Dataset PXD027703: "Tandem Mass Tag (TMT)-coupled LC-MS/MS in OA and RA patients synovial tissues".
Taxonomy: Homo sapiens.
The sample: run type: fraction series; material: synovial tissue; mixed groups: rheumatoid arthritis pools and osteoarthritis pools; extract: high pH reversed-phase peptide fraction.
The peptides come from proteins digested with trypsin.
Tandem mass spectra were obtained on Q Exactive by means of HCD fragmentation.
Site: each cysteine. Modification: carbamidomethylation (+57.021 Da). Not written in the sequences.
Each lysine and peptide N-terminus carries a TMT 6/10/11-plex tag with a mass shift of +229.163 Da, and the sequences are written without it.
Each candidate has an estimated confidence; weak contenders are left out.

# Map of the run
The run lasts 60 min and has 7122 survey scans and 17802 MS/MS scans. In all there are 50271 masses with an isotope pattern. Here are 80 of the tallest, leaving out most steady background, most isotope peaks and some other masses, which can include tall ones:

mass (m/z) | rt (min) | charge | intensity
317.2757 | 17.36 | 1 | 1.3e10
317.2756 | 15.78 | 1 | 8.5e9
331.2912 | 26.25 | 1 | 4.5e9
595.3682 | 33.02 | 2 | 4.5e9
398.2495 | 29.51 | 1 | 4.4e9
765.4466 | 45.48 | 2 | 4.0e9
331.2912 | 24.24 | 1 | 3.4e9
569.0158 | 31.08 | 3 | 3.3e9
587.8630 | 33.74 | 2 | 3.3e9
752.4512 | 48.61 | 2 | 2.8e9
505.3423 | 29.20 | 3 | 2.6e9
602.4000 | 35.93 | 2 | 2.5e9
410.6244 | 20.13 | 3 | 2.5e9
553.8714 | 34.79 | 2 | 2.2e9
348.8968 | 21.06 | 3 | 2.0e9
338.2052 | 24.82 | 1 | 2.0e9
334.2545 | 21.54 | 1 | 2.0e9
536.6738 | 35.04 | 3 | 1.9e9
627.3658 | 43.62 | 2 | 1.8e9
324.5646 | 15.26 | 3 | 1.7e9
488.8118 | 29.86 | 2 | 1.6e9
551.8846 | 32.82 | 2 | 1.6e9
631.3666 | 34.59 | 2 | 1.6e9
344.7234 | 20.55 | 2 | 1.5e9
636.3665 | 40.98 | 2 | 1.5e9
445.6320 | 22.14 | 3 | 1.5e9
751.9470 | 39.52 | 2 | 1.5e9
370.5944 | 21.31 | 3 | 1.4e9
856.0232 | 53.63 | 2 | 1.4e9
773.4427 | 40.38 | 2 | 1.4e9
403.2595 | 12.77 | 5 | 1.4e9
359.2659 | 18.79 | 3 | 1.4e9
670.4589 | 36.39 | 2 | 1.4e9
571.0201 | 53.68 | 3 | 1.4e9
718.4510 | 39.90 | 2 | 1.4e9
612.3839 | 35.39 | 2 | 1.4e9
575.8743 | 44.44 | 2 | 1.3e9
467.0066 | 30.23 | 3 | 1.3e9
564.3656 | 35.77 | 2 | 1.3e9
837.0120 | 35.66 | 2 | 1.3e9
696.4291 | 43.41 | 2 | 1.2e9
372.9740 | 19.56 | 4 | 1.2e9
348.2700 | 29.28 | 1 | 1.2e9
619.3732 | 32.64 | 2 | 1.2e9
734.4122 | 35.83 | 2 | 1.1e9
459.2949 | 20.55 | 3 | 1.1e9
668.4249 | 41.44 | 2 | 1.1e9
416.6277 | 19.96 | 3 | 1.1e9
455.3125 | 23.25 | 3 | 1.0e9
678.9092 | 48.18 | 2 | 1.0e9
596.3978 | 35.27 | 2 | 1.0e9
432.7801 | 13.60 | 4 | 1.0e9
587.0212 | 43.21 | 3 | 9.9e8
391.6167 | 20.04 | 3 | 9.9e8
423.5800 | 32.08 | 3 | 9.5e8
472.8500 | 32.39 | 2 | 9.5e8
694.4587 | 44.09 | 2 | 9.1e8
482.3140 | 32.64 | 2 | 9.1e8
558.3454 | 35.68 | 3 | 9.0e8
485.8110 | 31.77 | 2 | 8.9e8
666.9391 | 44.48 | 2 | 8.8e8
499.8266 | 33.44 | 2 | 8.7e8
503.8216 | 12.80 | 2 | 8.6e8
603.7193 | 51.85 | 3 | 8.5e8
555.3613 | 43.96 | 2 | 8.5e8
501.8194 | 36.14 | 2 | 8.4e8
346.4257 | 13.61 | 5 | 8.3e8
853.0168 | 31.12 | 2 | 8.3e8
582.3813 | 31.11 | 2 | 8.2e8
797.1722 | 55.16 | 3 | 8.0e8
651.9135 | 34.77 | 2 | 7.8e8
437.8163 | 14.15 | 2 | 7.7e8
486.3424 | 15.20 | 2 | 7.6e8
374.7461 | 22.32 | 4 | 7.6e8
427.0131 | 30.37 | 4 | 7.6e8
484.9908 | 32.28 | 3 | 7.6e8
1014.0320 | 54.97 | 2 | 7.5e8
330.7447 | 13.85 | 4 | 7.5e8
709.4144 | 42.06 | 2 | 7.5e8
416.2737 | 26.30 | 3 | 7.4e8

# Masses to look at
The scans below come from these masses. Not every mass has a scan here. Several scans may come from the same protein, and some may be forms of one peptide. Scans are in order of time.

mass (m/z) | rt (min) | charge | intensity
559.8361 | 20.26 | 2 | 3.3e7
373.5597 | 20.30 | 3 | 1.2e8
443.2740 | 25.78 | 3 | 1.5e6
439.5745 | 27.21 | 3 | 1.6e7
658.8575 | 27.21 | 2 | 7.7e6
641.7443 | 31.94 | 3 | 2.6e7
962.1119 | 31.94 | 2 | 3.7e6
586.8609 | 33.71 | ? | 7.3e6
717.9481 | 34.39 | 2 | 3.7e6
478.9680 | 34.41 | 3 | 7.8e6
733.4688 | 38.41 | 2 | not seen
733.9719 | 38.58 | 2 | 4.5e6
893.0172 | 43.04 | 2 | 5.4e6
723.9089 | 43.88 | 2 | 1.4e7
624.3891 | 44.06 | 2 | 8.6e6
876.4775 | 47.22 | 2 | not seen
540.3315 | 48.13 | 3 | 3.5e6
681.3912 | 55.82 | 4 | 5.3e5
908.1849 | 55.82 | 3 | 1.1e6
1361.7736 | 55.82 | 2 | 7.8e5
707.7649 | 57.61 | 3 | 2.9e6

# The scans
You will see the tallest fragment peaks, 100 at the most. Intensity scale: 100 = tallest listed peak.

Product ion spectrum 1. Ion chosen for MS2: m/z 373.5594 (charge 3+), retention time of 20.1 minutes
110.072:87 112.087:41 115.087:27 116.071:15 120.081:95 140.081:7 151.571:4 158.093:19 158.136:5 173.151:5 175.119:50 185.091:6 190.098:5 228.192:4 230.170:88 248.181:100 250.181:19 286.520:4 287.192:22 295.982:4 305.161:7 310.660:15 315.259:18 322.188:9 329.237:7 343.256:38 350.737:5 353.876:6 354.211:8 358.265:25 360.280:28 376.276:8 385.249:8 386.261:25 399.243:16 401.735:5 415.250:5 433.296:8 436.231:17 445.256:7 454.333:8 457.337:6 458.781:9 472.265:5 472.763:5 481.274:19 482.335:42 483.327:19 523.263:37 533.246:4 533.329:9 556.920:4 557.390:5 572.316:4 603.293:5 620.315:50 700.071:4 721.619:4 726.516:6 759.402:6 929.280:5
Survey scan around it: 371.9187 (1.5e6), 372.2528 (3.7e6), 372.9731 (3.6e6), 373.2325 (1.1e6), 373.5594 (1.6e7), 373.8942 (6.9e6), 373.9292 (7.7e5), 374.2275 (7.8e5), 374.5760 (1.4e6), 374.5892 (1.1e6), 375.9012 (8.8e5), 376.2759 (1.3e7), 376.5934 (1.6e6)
Peaks accounted for: 112.087 -> imm R-NH3; 120.081 -> imm F; 158.093 -> y(1)-NH3; 175.119 -> y(1); 230.170 -> tag ion; 250.181 -> b(2)++; 305.161 -> y(2)-NH3; 310.660 -> y(5)++; 315.259 -> a(1); 322.188 -> y(2); 343.256 -> b(1); 399.243 -> b(5)++; 436.231 -> y(3); 523.263 -> y(4); 603.293 -> y(5)-NH3; 620.315 -> y(5)
Ranked matches:
1. LRPSNFR	secure, 99%

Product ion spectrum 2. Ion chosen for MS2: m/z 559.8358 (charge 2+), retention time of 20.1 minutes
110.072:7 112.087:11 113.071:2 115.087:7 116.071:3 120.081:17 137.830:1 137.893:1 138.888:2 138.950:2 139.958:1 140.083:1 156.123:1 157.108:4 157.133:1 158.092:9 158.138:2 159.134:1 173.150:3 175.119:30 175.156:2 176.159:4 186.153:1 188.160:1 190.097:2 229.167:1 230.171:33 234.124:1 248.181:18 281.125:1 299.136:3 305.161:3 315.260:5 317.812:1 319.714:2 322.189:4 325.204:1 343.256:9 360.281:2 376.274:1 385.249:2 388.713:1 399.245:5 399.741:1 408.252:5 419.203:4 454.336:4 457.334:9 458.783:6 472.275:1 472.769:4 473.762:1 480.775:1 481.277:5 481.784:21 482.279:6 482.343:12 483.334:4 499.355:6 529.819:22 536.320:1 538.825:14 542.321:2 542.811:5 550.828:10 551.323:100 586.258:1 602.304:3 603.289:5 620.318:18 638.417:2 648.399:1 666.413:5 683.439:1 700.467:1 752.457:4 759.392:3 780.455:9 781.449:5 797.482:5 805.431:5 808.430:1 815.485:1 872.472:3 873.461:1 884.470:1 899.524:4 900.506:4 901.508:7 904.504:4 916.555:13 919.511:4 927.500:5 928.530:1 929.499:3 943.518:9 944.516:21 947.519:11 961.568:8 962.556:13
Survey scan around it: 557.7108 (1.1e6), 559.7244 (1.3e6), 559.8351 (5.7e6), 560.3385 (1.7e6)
Same neutral mass as scan 1, in a different charge state and at about the same time. Recurring here: that scan's b(1), b(5)++, y(1), y(2) and y(5).
Peaks accounted for: 112.087 -> imm R-NH3; 120.081 -> imm F; 157.108 -> y(1)-H2O; 158.092 -> y(1)-NH3; 175.119 -> y(1); 230.171 -> tag ion; 281.125 -> int(PSN-H2O); 299.136 -> int(PSN); 305.161 -> y(2)-NH3; 315.260 -> a(1); 322.189 -> y(2); 343.256 -> b(1); 388.713 -> y(6)++; 399.245 -> b(5)++; 419.203 -> y(3)-NH3; 499.355 -> b(2); 550.828 -> parent-H2O++; 551.323 -> parent-NH3++; 602.304 -> y(5)-H2O; 603.289 -> y(5)-NH3; 620.318 -> y(5); 666.413 -> b(4)-NH3; 683.439 -> b(4); 759.392 -> y(6)-NH3; 780.455 -> b(5)-NH3; 797.482 -> b(5)
Ranked matches:
1. LRPSNFR	favoured, 80%
2. something else	outside chance, 20%

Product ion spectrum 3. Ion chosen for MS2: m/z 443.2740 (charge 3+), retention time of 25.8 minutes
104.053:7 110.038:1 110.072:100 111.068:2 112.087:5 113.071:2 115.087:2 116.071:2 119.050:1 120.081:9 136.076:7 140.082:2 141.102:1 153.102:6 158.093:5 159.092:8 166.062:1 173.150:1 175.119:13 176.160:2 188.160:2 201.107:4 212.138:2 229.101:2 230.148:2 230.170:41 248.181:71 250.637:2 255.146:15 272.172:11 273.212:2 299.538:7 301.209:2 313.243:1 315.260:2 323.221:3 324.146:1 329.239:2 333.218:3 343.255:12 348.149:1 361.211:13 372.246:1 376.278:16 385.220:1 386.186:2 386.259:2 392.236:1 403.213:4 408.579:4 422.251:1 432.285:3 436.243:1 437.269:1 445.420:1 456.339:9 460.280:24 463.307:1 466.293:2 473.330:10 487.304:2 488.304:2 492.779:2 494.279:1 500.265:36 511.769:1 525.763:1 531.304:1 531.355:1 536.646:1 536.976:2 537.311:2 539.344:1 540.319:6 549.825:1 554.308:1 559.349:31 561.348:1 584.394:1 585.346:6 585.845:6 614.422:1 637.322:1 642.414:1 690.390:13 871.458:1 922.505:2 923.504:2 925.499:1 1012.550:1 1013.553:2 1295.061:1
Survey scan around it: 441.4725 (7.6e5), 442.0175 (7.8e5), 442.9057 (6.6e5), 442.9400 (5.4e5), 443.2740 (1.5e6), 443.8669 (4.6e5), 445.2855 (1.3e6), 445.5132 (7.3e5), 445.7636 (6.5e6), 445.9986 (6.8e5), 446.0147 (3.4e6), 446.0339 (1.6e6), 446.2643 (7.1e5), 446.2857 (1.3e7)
Peaks accounted for: 136.076 -> imm Y; 230.170 -> tag ion; 315.260 -> a(1); 343.255 -> b(1); 376.278 -> y(1); 436.243 -> y(6)++; 437.269 -> parent-NH3+++; 456.339 -> b(2); 492.779 -> y(7)++; 539.344 -> y(2); 871.458 -> y(6)
Ranked matches:
1. LLTGSSYK at M+1	outside chance, 20%
2. ILQSREVPR at M+1	outside chance, 15%
3. something else	favoured, 65%
Another sequence also explains some of the peaks.

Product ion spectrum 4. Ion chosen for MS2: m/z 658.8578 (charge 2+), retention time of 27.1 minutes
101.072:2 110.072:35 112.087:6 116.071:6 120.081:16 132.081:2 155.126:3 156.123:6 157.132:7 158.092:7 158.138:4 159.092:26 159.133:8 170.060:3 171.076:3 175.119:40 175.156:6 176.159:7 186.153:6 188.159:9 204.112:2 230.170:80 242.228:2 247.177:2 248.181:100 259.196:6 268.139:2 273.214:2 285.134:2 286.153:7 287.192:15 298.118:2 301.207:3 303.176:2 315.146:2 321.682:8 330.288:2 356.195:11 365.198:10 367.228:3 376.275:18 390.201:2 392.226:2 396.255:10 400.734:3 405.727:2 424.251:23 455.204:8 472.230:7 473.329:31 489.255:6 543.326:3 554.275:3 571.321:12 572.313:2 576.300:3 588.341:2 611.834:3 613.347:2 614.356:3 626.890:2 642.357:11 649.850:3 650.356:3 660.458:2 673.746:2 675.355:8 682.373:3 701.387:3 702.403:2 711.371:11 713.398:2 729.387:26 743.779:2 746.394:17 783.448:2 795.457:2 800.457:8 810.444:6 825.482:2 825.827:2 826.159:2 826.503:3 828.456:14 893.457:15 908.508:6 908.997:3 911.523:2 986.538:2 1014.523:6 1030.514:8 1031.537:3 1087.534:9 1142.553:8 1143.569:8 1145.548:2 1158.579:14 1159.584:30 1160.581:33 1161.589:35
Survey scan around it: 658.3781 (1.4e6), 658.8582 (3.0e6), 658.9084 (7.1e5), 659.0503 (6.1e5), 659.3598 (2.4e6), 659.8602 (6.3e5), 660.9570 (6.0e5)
Peaks accounted for: 101.072 -> imm Q; 110.072 -> imm H; 112.087 -> imm R-NH3; 120.081 -> imm F; 158.092 -> y(1)-NH3; 159.092 -> imm W; 175.119 -> y(1); 230.170 -> tag ion; 259.196 -> a(1); 285.134 -> int(HF); 286.153 -> y(2)-NH3; 287.192 -> b(1); 303.176 -> y(2); 315.146 -> int(WQ); 321.682 -> b(4)++; 356.195 -> b(5)-H2O++; 365.198 -> b(5)++; 396.255 -> a(2); 405.727 -> b(6)-H2O++; 424.251 -> b(2); 472.230 -> y(3)-NH3; 489.255 -> y(3); 543.326 -> a(3); 571.321 -> b(3); 614.356 -> a(4); 642.357 -> b(4); 649.850 -> parent-H2O++; 650.356 -> parent-H2O++ 13C; 675.355 -> y(5); 711.371 -> b(5)-H2O; 729.387 -> b(5); 746.394 -> y(6); 800.457 -> a(6); 810.444 -> b(6)-H2O; 828.456 -> b(6); 893.457 -> y(7); 986.538 -> a(7); 1014.523 -> b(7); 1030.514 -> y(8)
Ranked matches:
1. GHFASVWQR	secure, 99%

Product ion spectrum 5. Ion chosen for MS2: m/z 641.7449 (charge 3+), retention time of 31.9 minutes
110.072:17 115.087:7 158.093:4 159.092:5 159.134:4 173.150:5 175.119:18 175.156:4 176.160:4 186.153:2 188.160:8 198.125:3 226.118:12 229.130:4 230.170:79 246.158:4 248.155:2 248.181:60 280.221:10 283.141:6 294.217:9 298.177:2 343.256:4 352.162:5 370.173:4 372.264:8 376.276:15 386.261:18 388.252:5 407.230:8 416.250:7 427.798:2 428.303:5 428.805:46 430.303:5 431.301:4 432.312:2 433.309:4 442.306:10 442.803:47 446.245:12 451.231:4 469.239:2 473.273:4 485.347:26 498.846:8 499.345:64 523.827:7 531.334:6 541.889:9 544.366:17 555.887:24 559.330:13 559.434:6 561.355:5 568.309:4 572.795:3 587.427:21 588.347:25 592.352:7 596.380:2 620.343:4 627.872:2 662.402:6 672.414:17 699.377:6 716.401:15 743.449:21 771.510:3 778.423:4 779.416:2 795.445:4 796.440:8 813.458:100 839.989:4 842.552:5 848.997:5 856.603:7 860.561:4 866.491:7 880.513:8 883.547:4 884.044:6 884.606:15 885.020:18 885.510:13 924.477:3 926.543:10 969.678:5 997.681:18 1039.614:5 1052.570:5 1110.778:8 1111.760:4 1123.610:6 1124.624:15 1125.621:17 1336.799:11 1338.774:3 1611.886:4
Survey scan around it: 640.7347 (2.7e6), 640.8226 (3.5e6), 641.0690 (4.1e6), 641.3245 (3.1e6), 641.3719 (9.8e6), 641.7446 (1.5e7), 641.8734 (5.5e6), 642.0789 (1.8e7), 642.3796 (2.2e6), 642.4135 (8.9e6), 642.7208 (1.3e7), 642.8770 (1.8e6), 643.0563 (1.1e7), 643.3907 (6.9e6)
Peaks accounted for: 158.093 -> y(1)-NH3; 175.119 -> y(1); 198.125 -> int(PQ-CO); 226.118 -> int(PQ); 229.130 -> y(2)-NH3; 230.170 -> tag ion; 246.158 -> y(2); 283.141 -> int(PQG); 294.217 -> b(1)++; 298.177 -> int(PSL); 370.173 -> int(PQGS); 386.261 -> b(3)++; 407.230 -> y(8)++; 442.803 -> b(4)++; 469.239 -> int(PQGSV); 499.345 -> b(5)++; 555.887 -> b(6)++; 559.434 -> a(1); 568.309 -> int(PQGSVV); 587.427 -> b(1); 588.347 -> y(6); 699.377 -> y(7)-NH3; 716.401 -> y(7); 771.510 -> b(3); 795.445 -> y(8)-H2O; 796.440 -> y(8)-NH3; 813.458 -> y(8); 856.603 -> a(4); 884.606 -> b(4); 926.543 -> y(9); 997.681 -> b(5); 1039.614 -> y(10); 1110.778 -> b(6); 1336.799 -> y(13)
Ranked matches:
1. KPSLLIPQGSVVAR	secure, 99%

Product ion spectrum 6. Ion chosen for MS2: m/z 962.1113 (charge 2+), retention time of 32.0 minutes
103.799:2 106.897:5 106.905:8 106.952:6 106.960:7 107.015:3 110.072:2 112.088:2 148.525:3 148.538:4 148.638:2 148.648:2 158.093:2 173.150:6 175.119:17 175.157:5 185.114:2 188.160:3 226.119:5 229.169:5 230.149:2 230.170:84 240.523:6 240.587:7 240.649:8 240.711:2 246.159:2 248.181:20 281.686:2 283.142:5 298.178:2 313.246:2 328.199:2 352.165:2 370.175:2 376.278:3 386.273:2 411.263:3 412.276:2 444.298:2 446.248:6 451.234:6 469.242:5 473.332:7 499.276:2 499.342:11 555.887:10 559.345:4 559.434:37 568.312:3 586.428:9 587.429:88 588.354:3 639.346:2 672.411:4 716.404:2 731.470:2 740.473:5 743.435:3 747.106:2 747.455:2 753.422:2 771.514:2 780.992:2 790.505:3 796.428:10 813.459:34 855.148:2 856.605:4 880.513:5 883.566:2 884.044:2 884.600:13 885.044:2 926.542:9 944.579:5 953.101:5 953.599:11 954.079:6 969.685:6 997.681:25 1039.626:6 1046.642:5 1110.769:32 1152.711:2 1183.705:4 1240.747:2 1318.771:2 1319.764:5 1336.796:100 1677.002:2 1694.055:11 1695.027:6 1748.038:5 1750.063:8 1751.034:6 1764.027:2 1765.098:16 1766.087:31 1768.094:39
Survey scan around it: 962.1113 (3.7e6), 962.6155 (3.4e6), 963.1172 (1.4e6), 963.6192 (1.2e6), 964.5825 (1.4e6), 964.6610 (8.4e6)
The same neutral mass as scan 5, at another charge and at about the same time. Recurring here: that scan's b(6), y(1), y(2), y(7), y(8), y(9), y(10) and y(13).
Peaks accounted for: 112.088 -> imm R-NH3; 158.093 -> y(1)-NH3; 175.119 -> y(1); 226.119 -> int(PQ); 230.170 -> tag ion; 246.159 -> y(2); 283.142 -> int(PQG); 298.178 -> int(PSL); 328.199 -> y(3)-NH3; 370.175 -> int(PQGS); 411.263 -> int(PSLL); 444.298 -> y(4); 469.242 -> int(PQGSV); 559.434 -> a(1); 568.312 -> int(PQGSVV); 587.429 -> b(1); 716.404 -> y(7); 731.470 -> b(10)-H2O++; 740.473 -> b(10)++; 771.514 -> b(3); 780.992 -> b(11)-H2O++; 796.428 -> y(8)-NH3; 813.459 -> y(8); 856.605 -> a(4); 884.600 -> b(4); 926.542 -> y(9); 953.101 -> parent-H2O++; 953.599 -> parent-NH3++; 969.685 -> a(5); 997.681 -> b(5); 1039.626 -> y(10); 1110.769 -> b(6); 1152.711 -> y(11); 1319.764 -> y(13)-NH3; 1336.796 -> y(13)
Ranked matches:
1. KPSLLIPQGSVVAR	secure, 99%

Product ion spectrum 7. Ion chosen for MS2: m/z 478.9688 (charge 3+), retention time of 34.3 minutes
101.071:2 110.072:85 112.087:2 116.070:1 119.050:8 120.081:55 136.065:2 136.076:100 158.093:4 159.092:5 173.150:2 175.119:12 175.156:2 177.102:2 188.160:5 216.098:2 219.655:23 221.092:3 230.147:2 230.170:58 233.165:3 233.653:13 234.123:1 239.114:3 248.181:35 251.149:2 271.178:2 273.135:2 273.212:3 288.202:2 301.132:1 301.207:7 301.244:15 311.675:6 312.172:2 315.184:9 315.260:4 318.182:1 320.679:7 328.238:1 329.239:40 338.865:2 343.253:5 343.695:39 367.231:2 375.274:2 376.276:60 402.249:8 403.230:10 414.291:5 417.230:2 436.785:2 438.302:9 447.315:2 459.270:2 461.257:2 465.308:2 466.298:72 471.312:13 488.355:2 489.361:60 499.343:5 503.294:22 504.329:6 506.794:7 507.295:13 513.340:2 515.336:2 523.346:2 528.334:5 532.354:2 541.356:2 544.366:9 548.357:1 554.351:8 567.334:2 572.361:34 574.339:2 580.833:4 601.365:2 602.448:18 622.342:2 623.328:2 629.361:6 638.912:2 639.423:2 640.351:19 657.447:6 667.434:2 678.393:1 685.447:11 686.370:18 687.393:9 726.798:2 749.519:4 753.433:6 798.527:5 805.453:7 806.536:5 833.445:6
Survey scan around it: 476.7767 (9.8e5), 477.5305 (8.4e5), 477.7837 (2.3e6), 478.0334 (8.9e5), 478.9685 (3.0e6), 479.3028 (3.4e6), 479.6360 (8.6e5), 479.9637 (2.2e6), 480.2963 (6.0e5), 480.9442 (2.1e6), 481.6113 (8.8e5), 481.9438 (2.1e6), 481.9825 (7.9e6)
Peaks accounted for: 110.072 -> imm H; 120.081 -> imm F; 136.076 -> imm Y; 221.092 -> int(YG); 230.170 -> tag ion; 233.653 -> b(2)++; 273.135 -> int(HY-CO); 301.132 -> int(HY); 301.244 -> a(1); 315.184 -> b(3)++; 318.182 -> int(GFI); 329.239 -> b(1); 343.695 -> b(4)++; 376.276 -> y(1); 417.230 -> b(5)++; 438.302 -> a(2); 466.298 -> b(2); 489.361 -> y(2); 601.365 -> a(3); 602.448 -> y(3); 629.361 -> b(3); 749.519 -> y(4); 805.453 -> a(5); 806.536 -> y(5); 833.445 -> b(5)
Ranked matches:
1. VHYGFILK	secure, 99%

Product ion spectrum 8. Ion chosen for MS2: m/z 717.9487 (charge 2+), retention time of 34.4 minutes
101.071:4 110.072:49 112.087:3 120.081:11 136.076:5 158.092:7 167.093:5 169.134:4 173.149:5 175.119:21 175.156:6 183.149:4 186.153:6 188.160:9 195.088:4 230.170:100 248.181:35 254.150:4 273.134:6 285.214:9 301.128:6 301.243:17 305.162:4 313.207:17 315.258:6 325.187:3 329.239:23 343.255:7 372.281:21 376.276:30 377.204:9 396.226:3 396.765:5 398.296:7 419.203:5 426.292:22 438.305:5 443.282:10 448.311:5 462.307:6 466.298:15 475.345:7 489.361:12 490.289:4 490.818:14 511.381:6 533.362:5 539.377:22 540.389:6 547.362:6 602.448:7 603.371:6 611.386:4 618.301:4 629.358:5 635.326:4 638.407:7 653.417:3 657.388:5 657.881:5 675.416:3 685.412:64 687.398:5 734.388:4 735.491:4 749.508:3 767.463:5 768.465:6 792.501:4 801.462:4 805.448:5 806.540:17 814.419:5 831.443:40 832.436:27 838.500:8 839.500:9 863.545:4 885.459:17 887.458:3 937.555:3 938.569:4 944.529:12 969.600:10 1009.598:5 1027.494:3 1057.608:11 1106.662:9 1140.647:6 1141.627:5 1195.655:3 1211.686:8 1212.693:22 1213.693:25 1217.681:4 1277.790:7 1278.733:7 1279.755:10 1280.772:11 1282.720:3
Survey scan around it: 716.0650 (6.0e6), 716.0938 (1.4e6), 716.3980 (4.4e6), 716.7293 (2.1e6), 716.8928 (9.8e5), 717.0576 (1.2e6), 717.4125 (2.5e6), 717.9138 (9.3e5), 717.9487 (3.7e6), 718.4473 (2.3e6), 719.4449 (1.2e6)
The same neutral mass as scan 7, at another charge and at about the same time. The peaks in common include scan 7's b(1), b(2), b(3), y(1), y(2), y(3), y(4) and y(5).
Peaks accounted for: 110.072 -> imm H; 120.081 -> imm F; 136.076 -> imm Y; 230.170 -> tag ion; 301.243 -> a(1); 329.239 -> b(1); 376.276 -> y(1); 438.305 -> a(2); 466.298 -> b(2); 489.361 -> y(2); 602.448 -> y(3); 629.358 -> b(3); 749.508 -> y(4); 806.540 -> y(5); 969.600 -> y(6); 1106.662 -> y(7)
Ranked matches:
1. VHYGFILK	secure, 99%

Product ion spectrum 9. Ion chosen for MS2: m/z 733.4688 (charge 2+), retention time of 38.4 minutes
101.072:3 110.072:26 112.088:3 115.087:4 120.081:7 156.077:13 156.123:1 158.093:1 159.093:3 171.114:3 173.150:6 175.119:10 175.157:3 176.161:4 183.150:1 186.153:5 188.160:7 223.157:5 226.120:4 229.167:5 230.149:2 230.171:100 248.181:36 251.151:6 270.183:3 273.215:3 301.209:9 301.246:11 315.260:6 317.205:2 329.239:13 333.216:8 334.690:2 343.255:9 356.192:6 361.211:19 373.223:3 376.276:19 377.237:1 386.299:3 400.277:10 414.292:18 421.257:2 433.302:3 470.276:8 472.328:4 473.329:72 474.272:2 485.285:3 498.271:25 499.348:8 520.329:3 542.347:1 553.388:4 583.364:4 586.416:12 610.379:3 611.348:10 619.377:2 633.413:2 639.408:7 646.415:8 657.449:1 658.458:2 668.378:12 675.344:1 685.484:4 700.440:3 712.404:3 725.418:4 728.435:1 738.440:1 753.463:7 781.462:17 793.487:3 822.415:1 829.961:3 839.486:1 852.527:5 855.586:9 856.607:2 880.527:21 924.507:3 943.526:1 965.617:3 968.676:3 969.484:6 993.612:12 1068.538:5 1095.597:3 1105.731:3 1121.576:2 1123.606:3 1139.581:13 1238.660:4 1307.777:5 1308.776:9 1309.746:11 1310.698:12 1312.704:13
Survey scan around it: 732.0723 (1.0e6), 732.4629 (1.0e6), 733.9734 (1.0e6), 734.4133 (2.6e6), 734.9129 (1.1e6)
Peaks accounted for: 110.072 -> imm H; 230.171 -> tag ion; 270.183 -> int(GLV); 333.216 -> a(1); 334.690 -> b(4)++; 361.211 -> b(1); 376.276 -> y(1); 421.257 -> int(HLGL); 470.276 -> a(2); 473.329 -> y(2); 498.271 -> b(2); 583.364 -> a(3); 586.416 -> y(3); 611.348 -> b(3); 668.378 -> b(4); 685.484 -> y(4); 753.463 -> a(5); 781.462 -> b(5); 855.586 -> y(6); 880.527 -> b(6); 965.617 -> a(7); 968.676 -> y(7); 993.612 -> b(7); 1105.731 -> y(8)
Ranked matches:
1. MHLGLVIPK	secure, 99%
Likely co-fragmented peptide: VAVFFSNTPTR/2 at m/z 734.41, with 175.119 -> y(1); 373.223 -> y(3); 400.277 -> b(2); 499.348 -> b(3); 646.415 -> b(4); 675.344 -> y(6); 793.487 -> b(5); 822.415 -> y(7); 969.484 -> y(8); 1139.581 -> y(10)

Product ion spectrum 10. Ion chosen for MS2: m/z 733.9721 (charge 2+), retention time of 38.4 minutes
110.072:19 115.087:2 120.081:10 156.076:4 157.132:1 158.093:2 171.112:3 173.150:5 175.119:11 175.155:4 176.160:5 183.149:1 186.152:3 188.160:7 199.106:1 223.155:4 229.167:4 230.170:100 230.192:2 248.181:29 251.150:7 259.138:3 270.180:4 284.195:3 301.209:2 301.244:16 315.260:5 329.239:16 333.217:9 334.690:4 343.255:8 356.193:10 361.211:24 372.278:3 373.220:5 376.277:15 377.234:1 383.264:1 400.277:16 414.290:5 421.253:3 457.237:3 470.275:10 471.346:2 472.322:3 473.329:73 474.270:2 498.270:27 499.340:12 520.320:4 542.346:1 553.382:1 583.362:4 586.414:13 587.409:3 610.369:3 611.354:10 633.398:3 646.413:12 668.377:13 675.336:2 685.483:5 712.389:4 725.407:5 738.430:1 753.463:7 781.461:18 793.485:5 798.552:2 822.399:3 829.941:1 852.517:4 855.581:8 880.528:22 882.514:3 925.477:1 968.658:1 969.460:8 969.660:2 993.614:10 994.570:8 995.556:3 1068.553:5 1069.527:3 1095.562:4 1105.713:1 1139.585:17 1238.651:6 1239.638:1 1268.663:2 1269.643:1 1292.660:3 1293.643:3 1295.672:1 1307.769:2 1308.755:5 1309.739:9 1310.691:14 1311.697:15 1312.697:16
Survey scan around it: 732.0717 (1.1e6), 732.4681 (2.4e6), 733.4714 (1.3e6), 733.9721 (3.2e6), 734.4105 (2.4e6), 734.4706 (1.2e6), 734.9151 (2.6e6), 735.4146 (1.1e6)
Peaks accounted for: 110.072 -> imm H; 230.170 -> tag ion; 270.180 -> int(GLV); 284.195 -> int(LGL); 333.217 -> a(1); 334.690 -> b(4)++; 361.211 -> b(1); 376.277 -> y(1); 383.264 -> int(LGLV); 421.253 -> int(HLGL); 470.275 -> a(2); 473.329 -> y(2); 498.270 -> b(2); 583.362 -> a(3); 586.414 -> y(3); 611.354 -> b(3); 668.377 -> b(4); 685.483 -> y(4); 753.463 -> a(5); 781.461 -> b(5); 855.581 -> y(6); 880.528 -> b(6); 993.614 -> b(7)
Ranked matches:
1. MHLGLVIPK at M+1	secure, 99%

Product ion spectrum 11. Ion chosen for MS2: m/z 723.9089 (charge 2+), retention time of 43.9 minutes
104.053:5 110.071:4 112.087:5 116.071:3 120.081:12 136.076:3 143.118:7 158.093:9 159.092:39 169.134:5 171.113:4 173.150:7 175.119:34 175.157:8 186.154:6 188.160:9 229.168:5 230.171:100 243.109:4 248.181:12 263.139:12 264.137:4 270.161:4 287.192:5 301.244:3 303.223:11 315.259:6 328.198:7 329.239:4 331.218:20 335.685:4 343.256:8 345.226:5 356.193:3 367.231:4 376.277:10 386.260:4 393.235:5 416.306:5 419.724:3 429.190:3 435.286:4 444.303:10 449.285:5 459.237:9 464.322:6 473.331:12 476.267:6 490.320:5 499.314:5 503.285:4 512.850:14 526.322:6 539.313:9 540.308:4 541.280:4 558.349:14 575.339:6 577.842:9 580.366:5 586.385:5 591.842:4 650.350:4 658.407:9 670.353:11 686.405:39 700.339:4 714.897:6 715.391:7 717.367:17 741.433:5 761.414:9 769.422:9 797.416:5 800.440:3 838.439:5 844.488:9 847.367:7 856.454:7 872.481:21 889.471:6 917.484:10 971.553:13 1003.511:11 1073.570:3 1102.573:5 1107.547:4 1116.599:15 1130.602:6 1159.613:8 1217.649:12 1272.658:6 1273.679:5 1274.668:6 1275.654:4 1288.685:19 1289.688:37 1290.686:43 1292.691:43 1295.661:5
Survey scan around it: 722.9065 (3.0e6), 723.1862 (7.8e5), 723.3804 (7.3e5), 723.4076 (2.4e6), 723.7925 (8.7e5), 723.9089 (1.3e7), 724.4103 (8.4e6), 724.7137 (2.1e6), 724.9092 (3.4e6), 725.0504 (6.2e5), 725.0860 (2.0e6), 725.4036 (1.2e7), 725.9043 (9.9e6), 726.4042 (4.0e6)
Peaks accounted for: 104.053 -> imm M; 112.087 -> imm R-NH3; 158.093 -> y(1)-NH3; 159.092 -> imm W; 175.119 -> y(1); 230.171 -> tag ion; 303.223 -> a(1); 328.198 -> y(3)-NH3; 331.218 -> b(1); 345.226 -> y(3); 356.193 -> int(LNQ); 416.306 -> a(2); 429.190 -> int(NQW); 444.303 -> b(2); 459.237 -> y(4)-NH3; 476.267 -> y(4); 558.349 -> b(3); 575.339 -> y(5); 658.407 -> a(4); 686.405 -> b(4); 714.897 -> parent-H2O++; 715.391 -> parent-NH3++; 761.414 -> y(6); 844.488 -> a(5); 872.481 -> b(5); 889.471 -> y(7); 971.553 -> b(6); 1003.511 -> y(8); 1116.599 -> y(9); 1159.613 -> b(8)
Ranked matches:
1. TLNQWVMGIR	secure, 99%
Likely co-fragmented peptide: HTAMVSWGGVSIPNSPFR/3 at m/z 724.71, with 539.313 -> b(3); 670.353 -> b(4); 717.367 -> y(6); 769.422 -> b(5); 856.454 -> b(6); 917.484 -> y(8); 1073.570 -> y(10); 1130.602 -> y(11)

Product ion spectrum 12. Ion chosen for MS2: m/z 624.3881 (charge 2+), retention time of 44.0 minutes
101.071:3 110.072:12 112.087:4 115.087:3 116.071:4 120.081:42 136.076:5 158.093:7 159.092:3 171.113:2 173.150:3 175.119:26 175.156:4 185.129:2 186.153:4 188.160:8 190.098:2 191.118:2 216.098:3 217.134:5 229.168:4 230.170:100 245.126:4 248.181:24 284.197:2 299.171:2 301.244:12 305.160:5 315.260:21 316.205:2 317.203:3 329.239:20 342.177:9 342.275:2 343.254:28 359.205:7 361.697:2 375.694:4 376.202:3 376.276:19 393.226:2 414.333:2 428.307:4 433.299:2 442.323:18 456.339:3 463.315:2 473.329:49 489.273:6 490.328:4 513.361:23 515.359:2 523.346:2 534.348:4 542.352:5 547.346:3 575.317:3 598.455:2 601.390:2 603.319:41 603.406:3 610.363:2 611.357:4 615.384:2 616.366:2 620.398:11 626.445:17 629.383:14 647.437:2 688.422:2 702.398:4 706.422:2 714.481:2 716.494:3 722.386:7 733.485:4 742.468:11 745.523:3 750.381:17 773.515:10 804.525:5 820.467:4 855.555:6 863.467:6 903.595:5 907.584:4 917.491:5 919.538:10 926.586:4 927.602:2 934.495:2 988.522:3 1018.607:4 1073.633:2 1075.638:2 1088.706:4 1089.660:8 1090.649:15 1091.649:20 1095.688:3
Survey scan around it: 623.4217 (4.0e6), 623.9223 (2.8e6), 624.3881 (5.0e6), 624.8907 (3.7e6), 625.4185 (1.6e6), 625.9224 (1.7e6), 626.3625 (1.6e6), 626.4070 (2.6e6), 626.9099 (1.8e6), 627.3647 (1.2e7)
Peaks accounted for: 112.087 -> imm R-NH3; 120.081 -> imm F; 158.093 -> y(1)-NH3; 175.119 -> y(1); 230.170 -> tag ion; 301.244 -> a(1); 305.160 -> y(2)-NH3; 329.239 -> b(1); 376.202 -> y(3)-NH3; 393.226 -> y(3); 428.307 -> b(2); 542.352 -> b(3); 601.390 -> a(4); 615.384 -> parent-H2O++; 629.383 -> b(4); 688.422 -> y(6)-H2O; 706.422 -> y(6); 742.468 -> b(5); 820.467 -> y(7); 855.555 -> b(6); 919.538 -> y(8); 926.586 -> b(7)
Ranked matches:
1. VVNSILAFR	secure, 99%

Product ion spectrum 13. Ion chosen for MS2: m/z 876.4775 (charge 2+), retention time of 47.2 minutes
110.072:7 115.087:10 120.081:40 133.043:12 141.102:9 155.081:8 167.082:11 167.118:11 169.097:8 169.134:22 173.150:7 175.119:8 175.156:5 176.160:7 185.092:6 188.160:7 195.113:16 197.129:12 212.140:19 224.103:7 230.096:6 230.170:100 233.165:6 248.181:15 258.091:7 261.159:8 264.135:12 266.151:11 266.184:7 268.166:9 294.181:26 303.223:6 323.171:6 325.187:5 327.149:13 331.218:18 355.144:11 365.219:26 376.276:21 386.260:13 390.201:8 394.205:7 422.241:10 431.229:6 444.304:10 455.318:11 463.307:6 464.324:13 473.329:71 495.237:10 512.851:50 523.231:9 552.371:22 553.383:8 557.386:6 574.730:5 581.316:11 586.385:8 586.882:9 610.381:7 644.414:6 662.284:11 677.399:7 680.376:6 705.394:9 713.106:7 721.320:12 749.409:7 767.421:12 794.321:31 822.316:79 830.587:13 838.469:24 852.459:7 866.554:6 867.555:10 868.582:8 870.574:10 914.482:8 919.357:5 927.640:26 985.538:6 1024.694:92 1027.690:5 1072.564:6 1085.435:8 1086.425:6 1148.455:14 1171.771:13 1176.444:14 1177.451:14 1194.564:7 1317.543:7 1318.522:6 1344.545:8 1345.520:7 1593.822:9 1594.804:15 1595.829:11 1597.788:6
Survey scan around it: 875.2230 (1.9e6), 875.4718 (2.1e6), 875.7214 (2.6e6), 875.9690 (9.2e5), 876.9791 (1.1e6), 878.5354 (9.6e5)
Peaks accounted for: 120.081 -> imm F; 230.170 -> tag ion; 303.223 -> a(1); 331.218 -> b(1); 376.276 -> y(1); 463.307 -> y(2); 581.316 -> b(3); 610.381 -> y(3); 680.376 -> b(4); 749.409 -> b(5)-H2O; 767.421 -> b(5); 838.469 -> y(5); 914.482 -> b(6); 985.538 -> y(6); 1072.564 -> y(7)
Ranked matches:
1. TYSVSFPMFSK	probable, 90%

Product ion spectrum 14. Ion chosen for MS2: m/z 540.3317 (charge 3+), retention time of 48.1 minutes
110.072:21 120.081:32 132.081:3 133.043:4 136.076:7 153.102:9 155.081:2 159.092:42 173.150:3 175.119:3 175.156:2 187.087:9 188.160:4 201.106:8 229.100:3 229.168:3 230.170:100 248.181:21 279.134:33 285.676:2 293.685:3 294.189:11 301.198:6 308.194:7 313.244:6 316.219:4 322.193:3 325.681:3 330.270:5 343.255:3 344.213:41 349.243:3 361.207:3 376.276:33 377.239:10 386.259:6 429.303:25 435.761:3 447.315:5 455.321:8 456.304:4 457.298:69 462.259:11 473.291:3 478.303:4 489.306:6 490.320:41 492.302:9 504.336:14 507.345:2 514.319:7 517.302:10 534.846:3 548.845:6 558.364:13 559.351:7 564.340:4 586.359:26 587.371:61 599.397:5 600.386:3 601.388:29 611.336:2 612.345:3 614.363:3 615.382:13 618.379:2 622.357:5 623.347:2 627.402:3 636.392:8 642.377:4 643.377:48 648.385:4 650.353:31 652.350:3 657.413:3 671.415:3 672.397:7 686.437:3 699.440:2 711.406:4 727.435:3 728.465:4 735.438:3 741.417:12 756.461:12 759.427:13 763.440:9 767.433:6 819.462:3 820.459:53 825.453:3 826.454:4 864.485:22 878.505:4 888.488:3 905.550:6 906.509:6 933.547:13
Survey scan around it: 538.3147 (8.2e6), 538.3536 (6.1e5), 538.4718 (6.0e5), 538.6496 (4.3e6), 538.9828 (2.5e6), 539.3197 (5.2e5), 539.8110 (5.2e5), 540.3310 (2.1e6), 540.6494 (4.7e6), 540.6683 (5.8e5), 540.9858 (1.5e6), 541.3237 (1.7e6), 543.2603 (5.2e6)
Peaks accounted for: 120.081 -> imm F; 133.043 -> imm C(cam); 230.170 -> tag ion; 285.676 -> y(3)-NH3++; 294.189 -> y(3)++; 349.243 -> a(1); 376.276 -> y(1); 377.239 -> b(1); 473.291 -> y(2)-NH3; 490.320 -> b(2); 587.371 -> y(3); 622.357 -> a(3); 650.353 -> b(3); 686.437 -> y(4); 735.438 -> a(4); 763.440 -> b(4); 820.459 -> b(5); 905.550 -> a(6); 933.547 -> b(6)
Ranked matches:
1. FLCIGLVPNK	secure, 99%

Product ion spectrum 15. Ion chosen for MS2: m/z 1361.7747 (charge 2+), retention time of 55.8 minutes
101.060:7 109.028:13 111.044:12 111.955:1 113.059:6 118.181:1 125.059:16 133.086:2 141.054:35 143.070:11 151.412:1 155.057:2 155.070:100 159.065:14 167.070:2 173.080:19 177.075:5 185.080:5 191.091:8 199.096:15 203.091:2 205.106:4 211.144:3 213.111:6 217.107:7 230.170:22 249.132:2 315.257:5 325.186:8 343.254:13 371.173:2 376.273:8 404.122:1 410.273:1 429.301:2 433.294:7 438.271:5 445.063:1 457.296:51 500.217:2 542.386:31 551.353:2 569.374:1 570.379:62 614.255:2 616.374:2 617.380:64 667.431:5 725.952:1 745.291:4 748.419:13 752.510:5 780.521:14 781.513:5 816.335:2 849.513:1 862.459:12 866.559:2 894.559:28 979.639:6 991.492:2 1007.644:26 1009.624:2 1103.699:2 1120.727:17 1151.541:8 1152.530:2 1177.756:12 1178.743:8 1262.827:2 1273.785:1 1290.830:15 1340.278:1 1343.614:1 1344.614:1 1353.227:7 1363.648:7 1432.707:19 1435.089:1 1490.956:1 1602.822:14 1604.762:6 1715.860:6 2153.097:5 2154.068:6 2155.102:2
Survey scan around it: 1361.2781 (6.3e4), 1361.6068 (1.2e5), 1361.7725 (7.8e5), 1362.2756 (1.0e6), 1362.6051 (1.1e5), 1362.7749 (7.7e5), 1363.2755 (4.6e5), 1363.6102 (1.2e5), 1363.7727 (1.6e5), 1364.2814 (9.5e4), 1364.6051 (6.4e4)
Peaks accounted for: 211.144 -> int(LP); 230.170 -> tag ion; 315.257 -> a(1); 325.186 -> int(NLP); 343.254 -> b(1); 371.173 -> int(PLC); 376.273 -> y(1); 404.122 -> int(CEN); 429.301 -> a(2); 433.294 -> y(2); 438.271 -> int(NLPI); 457.296 -> b(2); 500.217 -> int(PLCE); 542.386 -> a(3); 551.353 -> int(PINII); 570.379 -> b(3); 614.255 -> int(PLCEN); 617.380 -> y(4); 667.431 -> b(4); 748.419 -> y(5); 780.521 -> b(5); 862.459 -> y(6); 866.559 -> a(6); 894.559 -> b(6); 1007.644 -> b(7); 1103.699 -> b(8)-NH3; 1120.727 -> b(8); 1151.541 -> y(8); 1177.756 -> b(9); 1290.830 -> b(10); 1432.707 -> y(11); 1602.822 -> y(13)
Ranked matches:
1. LNLPINIIGLAPLCENMPSGK	secure, 99%

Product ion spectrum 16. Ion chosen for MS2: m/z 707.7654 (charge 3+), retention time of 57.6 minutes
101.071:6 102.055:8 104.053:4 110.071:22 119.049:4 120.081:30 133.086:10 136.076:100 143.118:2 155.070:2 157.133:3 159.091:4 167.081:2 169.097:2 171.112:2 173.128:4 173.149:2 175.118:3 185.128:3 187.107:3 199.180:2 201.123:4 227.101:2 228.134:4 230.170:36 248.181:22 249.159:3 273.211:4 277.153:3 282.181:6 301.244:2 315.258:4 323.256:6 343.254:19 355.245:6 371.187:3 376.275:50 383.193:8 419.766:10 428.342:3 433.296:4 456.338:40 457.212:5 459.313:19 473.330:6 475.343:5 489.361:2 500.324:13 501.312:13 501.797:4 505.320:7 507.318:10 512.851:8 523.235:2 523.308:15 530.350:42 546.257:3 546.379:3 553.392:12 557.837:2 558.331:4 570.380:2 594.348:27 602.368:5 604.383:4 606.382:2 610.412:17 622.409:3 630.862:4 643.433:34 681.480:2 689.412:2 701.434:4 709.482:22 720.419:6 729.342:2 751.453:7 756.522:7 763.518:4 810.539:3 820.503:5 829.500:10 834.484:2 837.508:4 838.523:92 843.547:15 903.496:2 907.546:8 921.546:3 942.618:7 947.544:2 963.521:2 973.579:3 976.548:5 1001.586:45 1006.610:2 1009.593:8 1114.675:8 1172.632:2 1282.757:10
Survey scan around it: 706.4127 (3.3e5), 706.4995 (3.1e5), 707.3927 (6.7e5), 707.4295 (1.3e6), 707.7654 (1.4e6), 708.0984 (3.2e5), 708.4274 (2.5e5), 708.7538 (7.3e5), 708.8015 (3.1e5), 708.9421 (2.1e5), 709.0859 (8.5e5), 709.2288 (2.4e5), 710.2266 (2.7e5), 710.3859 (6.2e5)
Peaks accounted for: 102.055 -> imm E; 104.053 -> imm M; 136.076 -> imm Y; 157.133 -> int(IA-CO); 169.097 -> int(VS-H2O); 173.128 -> int(SI-CO); 185.128 -> int(IA); 187.107 -> int(VS); 201.123 -> int(SI); 230.170 -> tag ion; 249.159 -> int(YL-CO); 277.153 -> int(YL); 315.258 -> a(1); 343.254 -> b(1); 376.275 -> y(1); 383.193 -> int(PGVE); 428.342 -> a(2); 456.338 -> b(2); 459.313 -> y(2)-CH4SO; 523.308 -> y(2); 530.350 -> y(3)-CH4SO; 546.257 -> int(PGVEY); 553.392 -> b(3); 594.348 -> y(3); 610.412 -> b(4); 643.433 -> y(4)-CH4SO; 681.480 -> a(5); 701.434 -> parent-H2O+++; 709.482 -> b(5); 756.522 -> y(5)-CH4SO; 838.523 -> b(6); 843.547 -> y(6)-CH4SO; 907.546 -> y(6); 942.618 -> y(7)-CH4SO; 1001.586 -> b(7); 1006.610 -> y(7); 1114.675 -> b(8); 1282.757 -> y(9)
Ranked matches:
1. LIPGVEYLVSIIAM[+15.9949]K at M+1	secure, 99%

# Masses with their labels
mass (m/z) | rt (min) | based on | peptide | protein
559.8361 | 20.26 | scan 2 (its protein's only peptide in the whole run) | LRPSNFR (uncertain) | TNC (or a close relative), if the peptide is right (rests on one peptide)
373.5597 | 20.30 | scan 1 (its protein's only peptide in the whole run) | LRPSNFR | TNC (or a close relative) (rests on one peptide)
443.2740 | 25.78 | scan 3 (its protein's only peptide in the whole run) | LLTGSSYK at M+1 (only a guess) | CNRIP1, if the peptide is right (rests on one peptide)
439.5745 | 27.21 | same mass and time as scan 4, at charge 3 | GHFASVWQR | ASPH
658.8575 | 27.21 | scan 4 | GHFASVWQR | ASPH
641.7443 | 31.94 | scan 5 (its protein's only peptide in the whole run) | KPSLLIPQGSVVAR | LILRB5 (rests on one peptide)
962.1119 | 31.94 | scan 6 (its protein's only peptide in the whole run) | KPSLLIPQGSVVAR | LILRB5 (rests on one peptide)
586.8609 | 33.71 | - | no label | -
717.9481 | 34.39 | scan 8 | VHYGFILK | ASPH
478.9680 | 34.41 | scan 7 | VHYGFILK | ASPH
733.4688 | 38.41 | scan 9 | MHLGLVIPK | ASPH
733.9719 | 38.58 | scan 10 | MHLGLVIPK at M+1 | ASPH
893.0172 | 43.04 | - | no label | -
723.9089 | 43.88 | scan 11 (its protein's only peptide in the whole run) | TLNQWVMGIR | APBB1IP (rests on one peptide)
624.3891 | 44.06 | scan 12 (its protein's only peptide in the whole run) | VVNSILAFR | ACY1 (rests on one peptide)
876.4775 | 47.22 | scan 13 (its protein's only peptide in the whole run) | TYSVSFPMFSK | GPX7 (rests on one peptide)
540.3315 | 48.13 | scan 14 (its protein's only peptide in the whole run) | FLCIGLVPNK | CASP10 (rests on one peptide)
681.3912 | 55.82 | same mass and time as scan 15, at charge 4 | LNLPINIIGLAPLCENMPSGK | LAP3
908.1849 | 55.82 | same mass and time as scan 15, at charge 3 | LNLPINIIGLAPLCENMPSGK | LAP3
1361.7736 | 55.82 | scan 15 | LNLPINIIGLAPLCENMPSGK | LAP3
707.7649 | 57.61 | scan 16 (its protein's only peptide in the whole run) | LIPGVEYLVSIIAM[+15.9949]K at M+1 | TNC (rests on one peptide)

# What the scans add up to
- Scans 1 and 16: 2 peptides of Tenascin (TNC, P24821). These scans cover residues 1769-1783 and 2186-2192 of its 2201 residues. 1 of the peptides could also come from a close relative. Scan 2 may belong here too.
- Scans 4, 7, 8, 9 and 10: 3 peptides of Aspartyl/asparaginyl beta-hydroxylase (ASPH, Q12797). These scans cover residues 492-499, 554-562 and 689-697 of its 758 residues.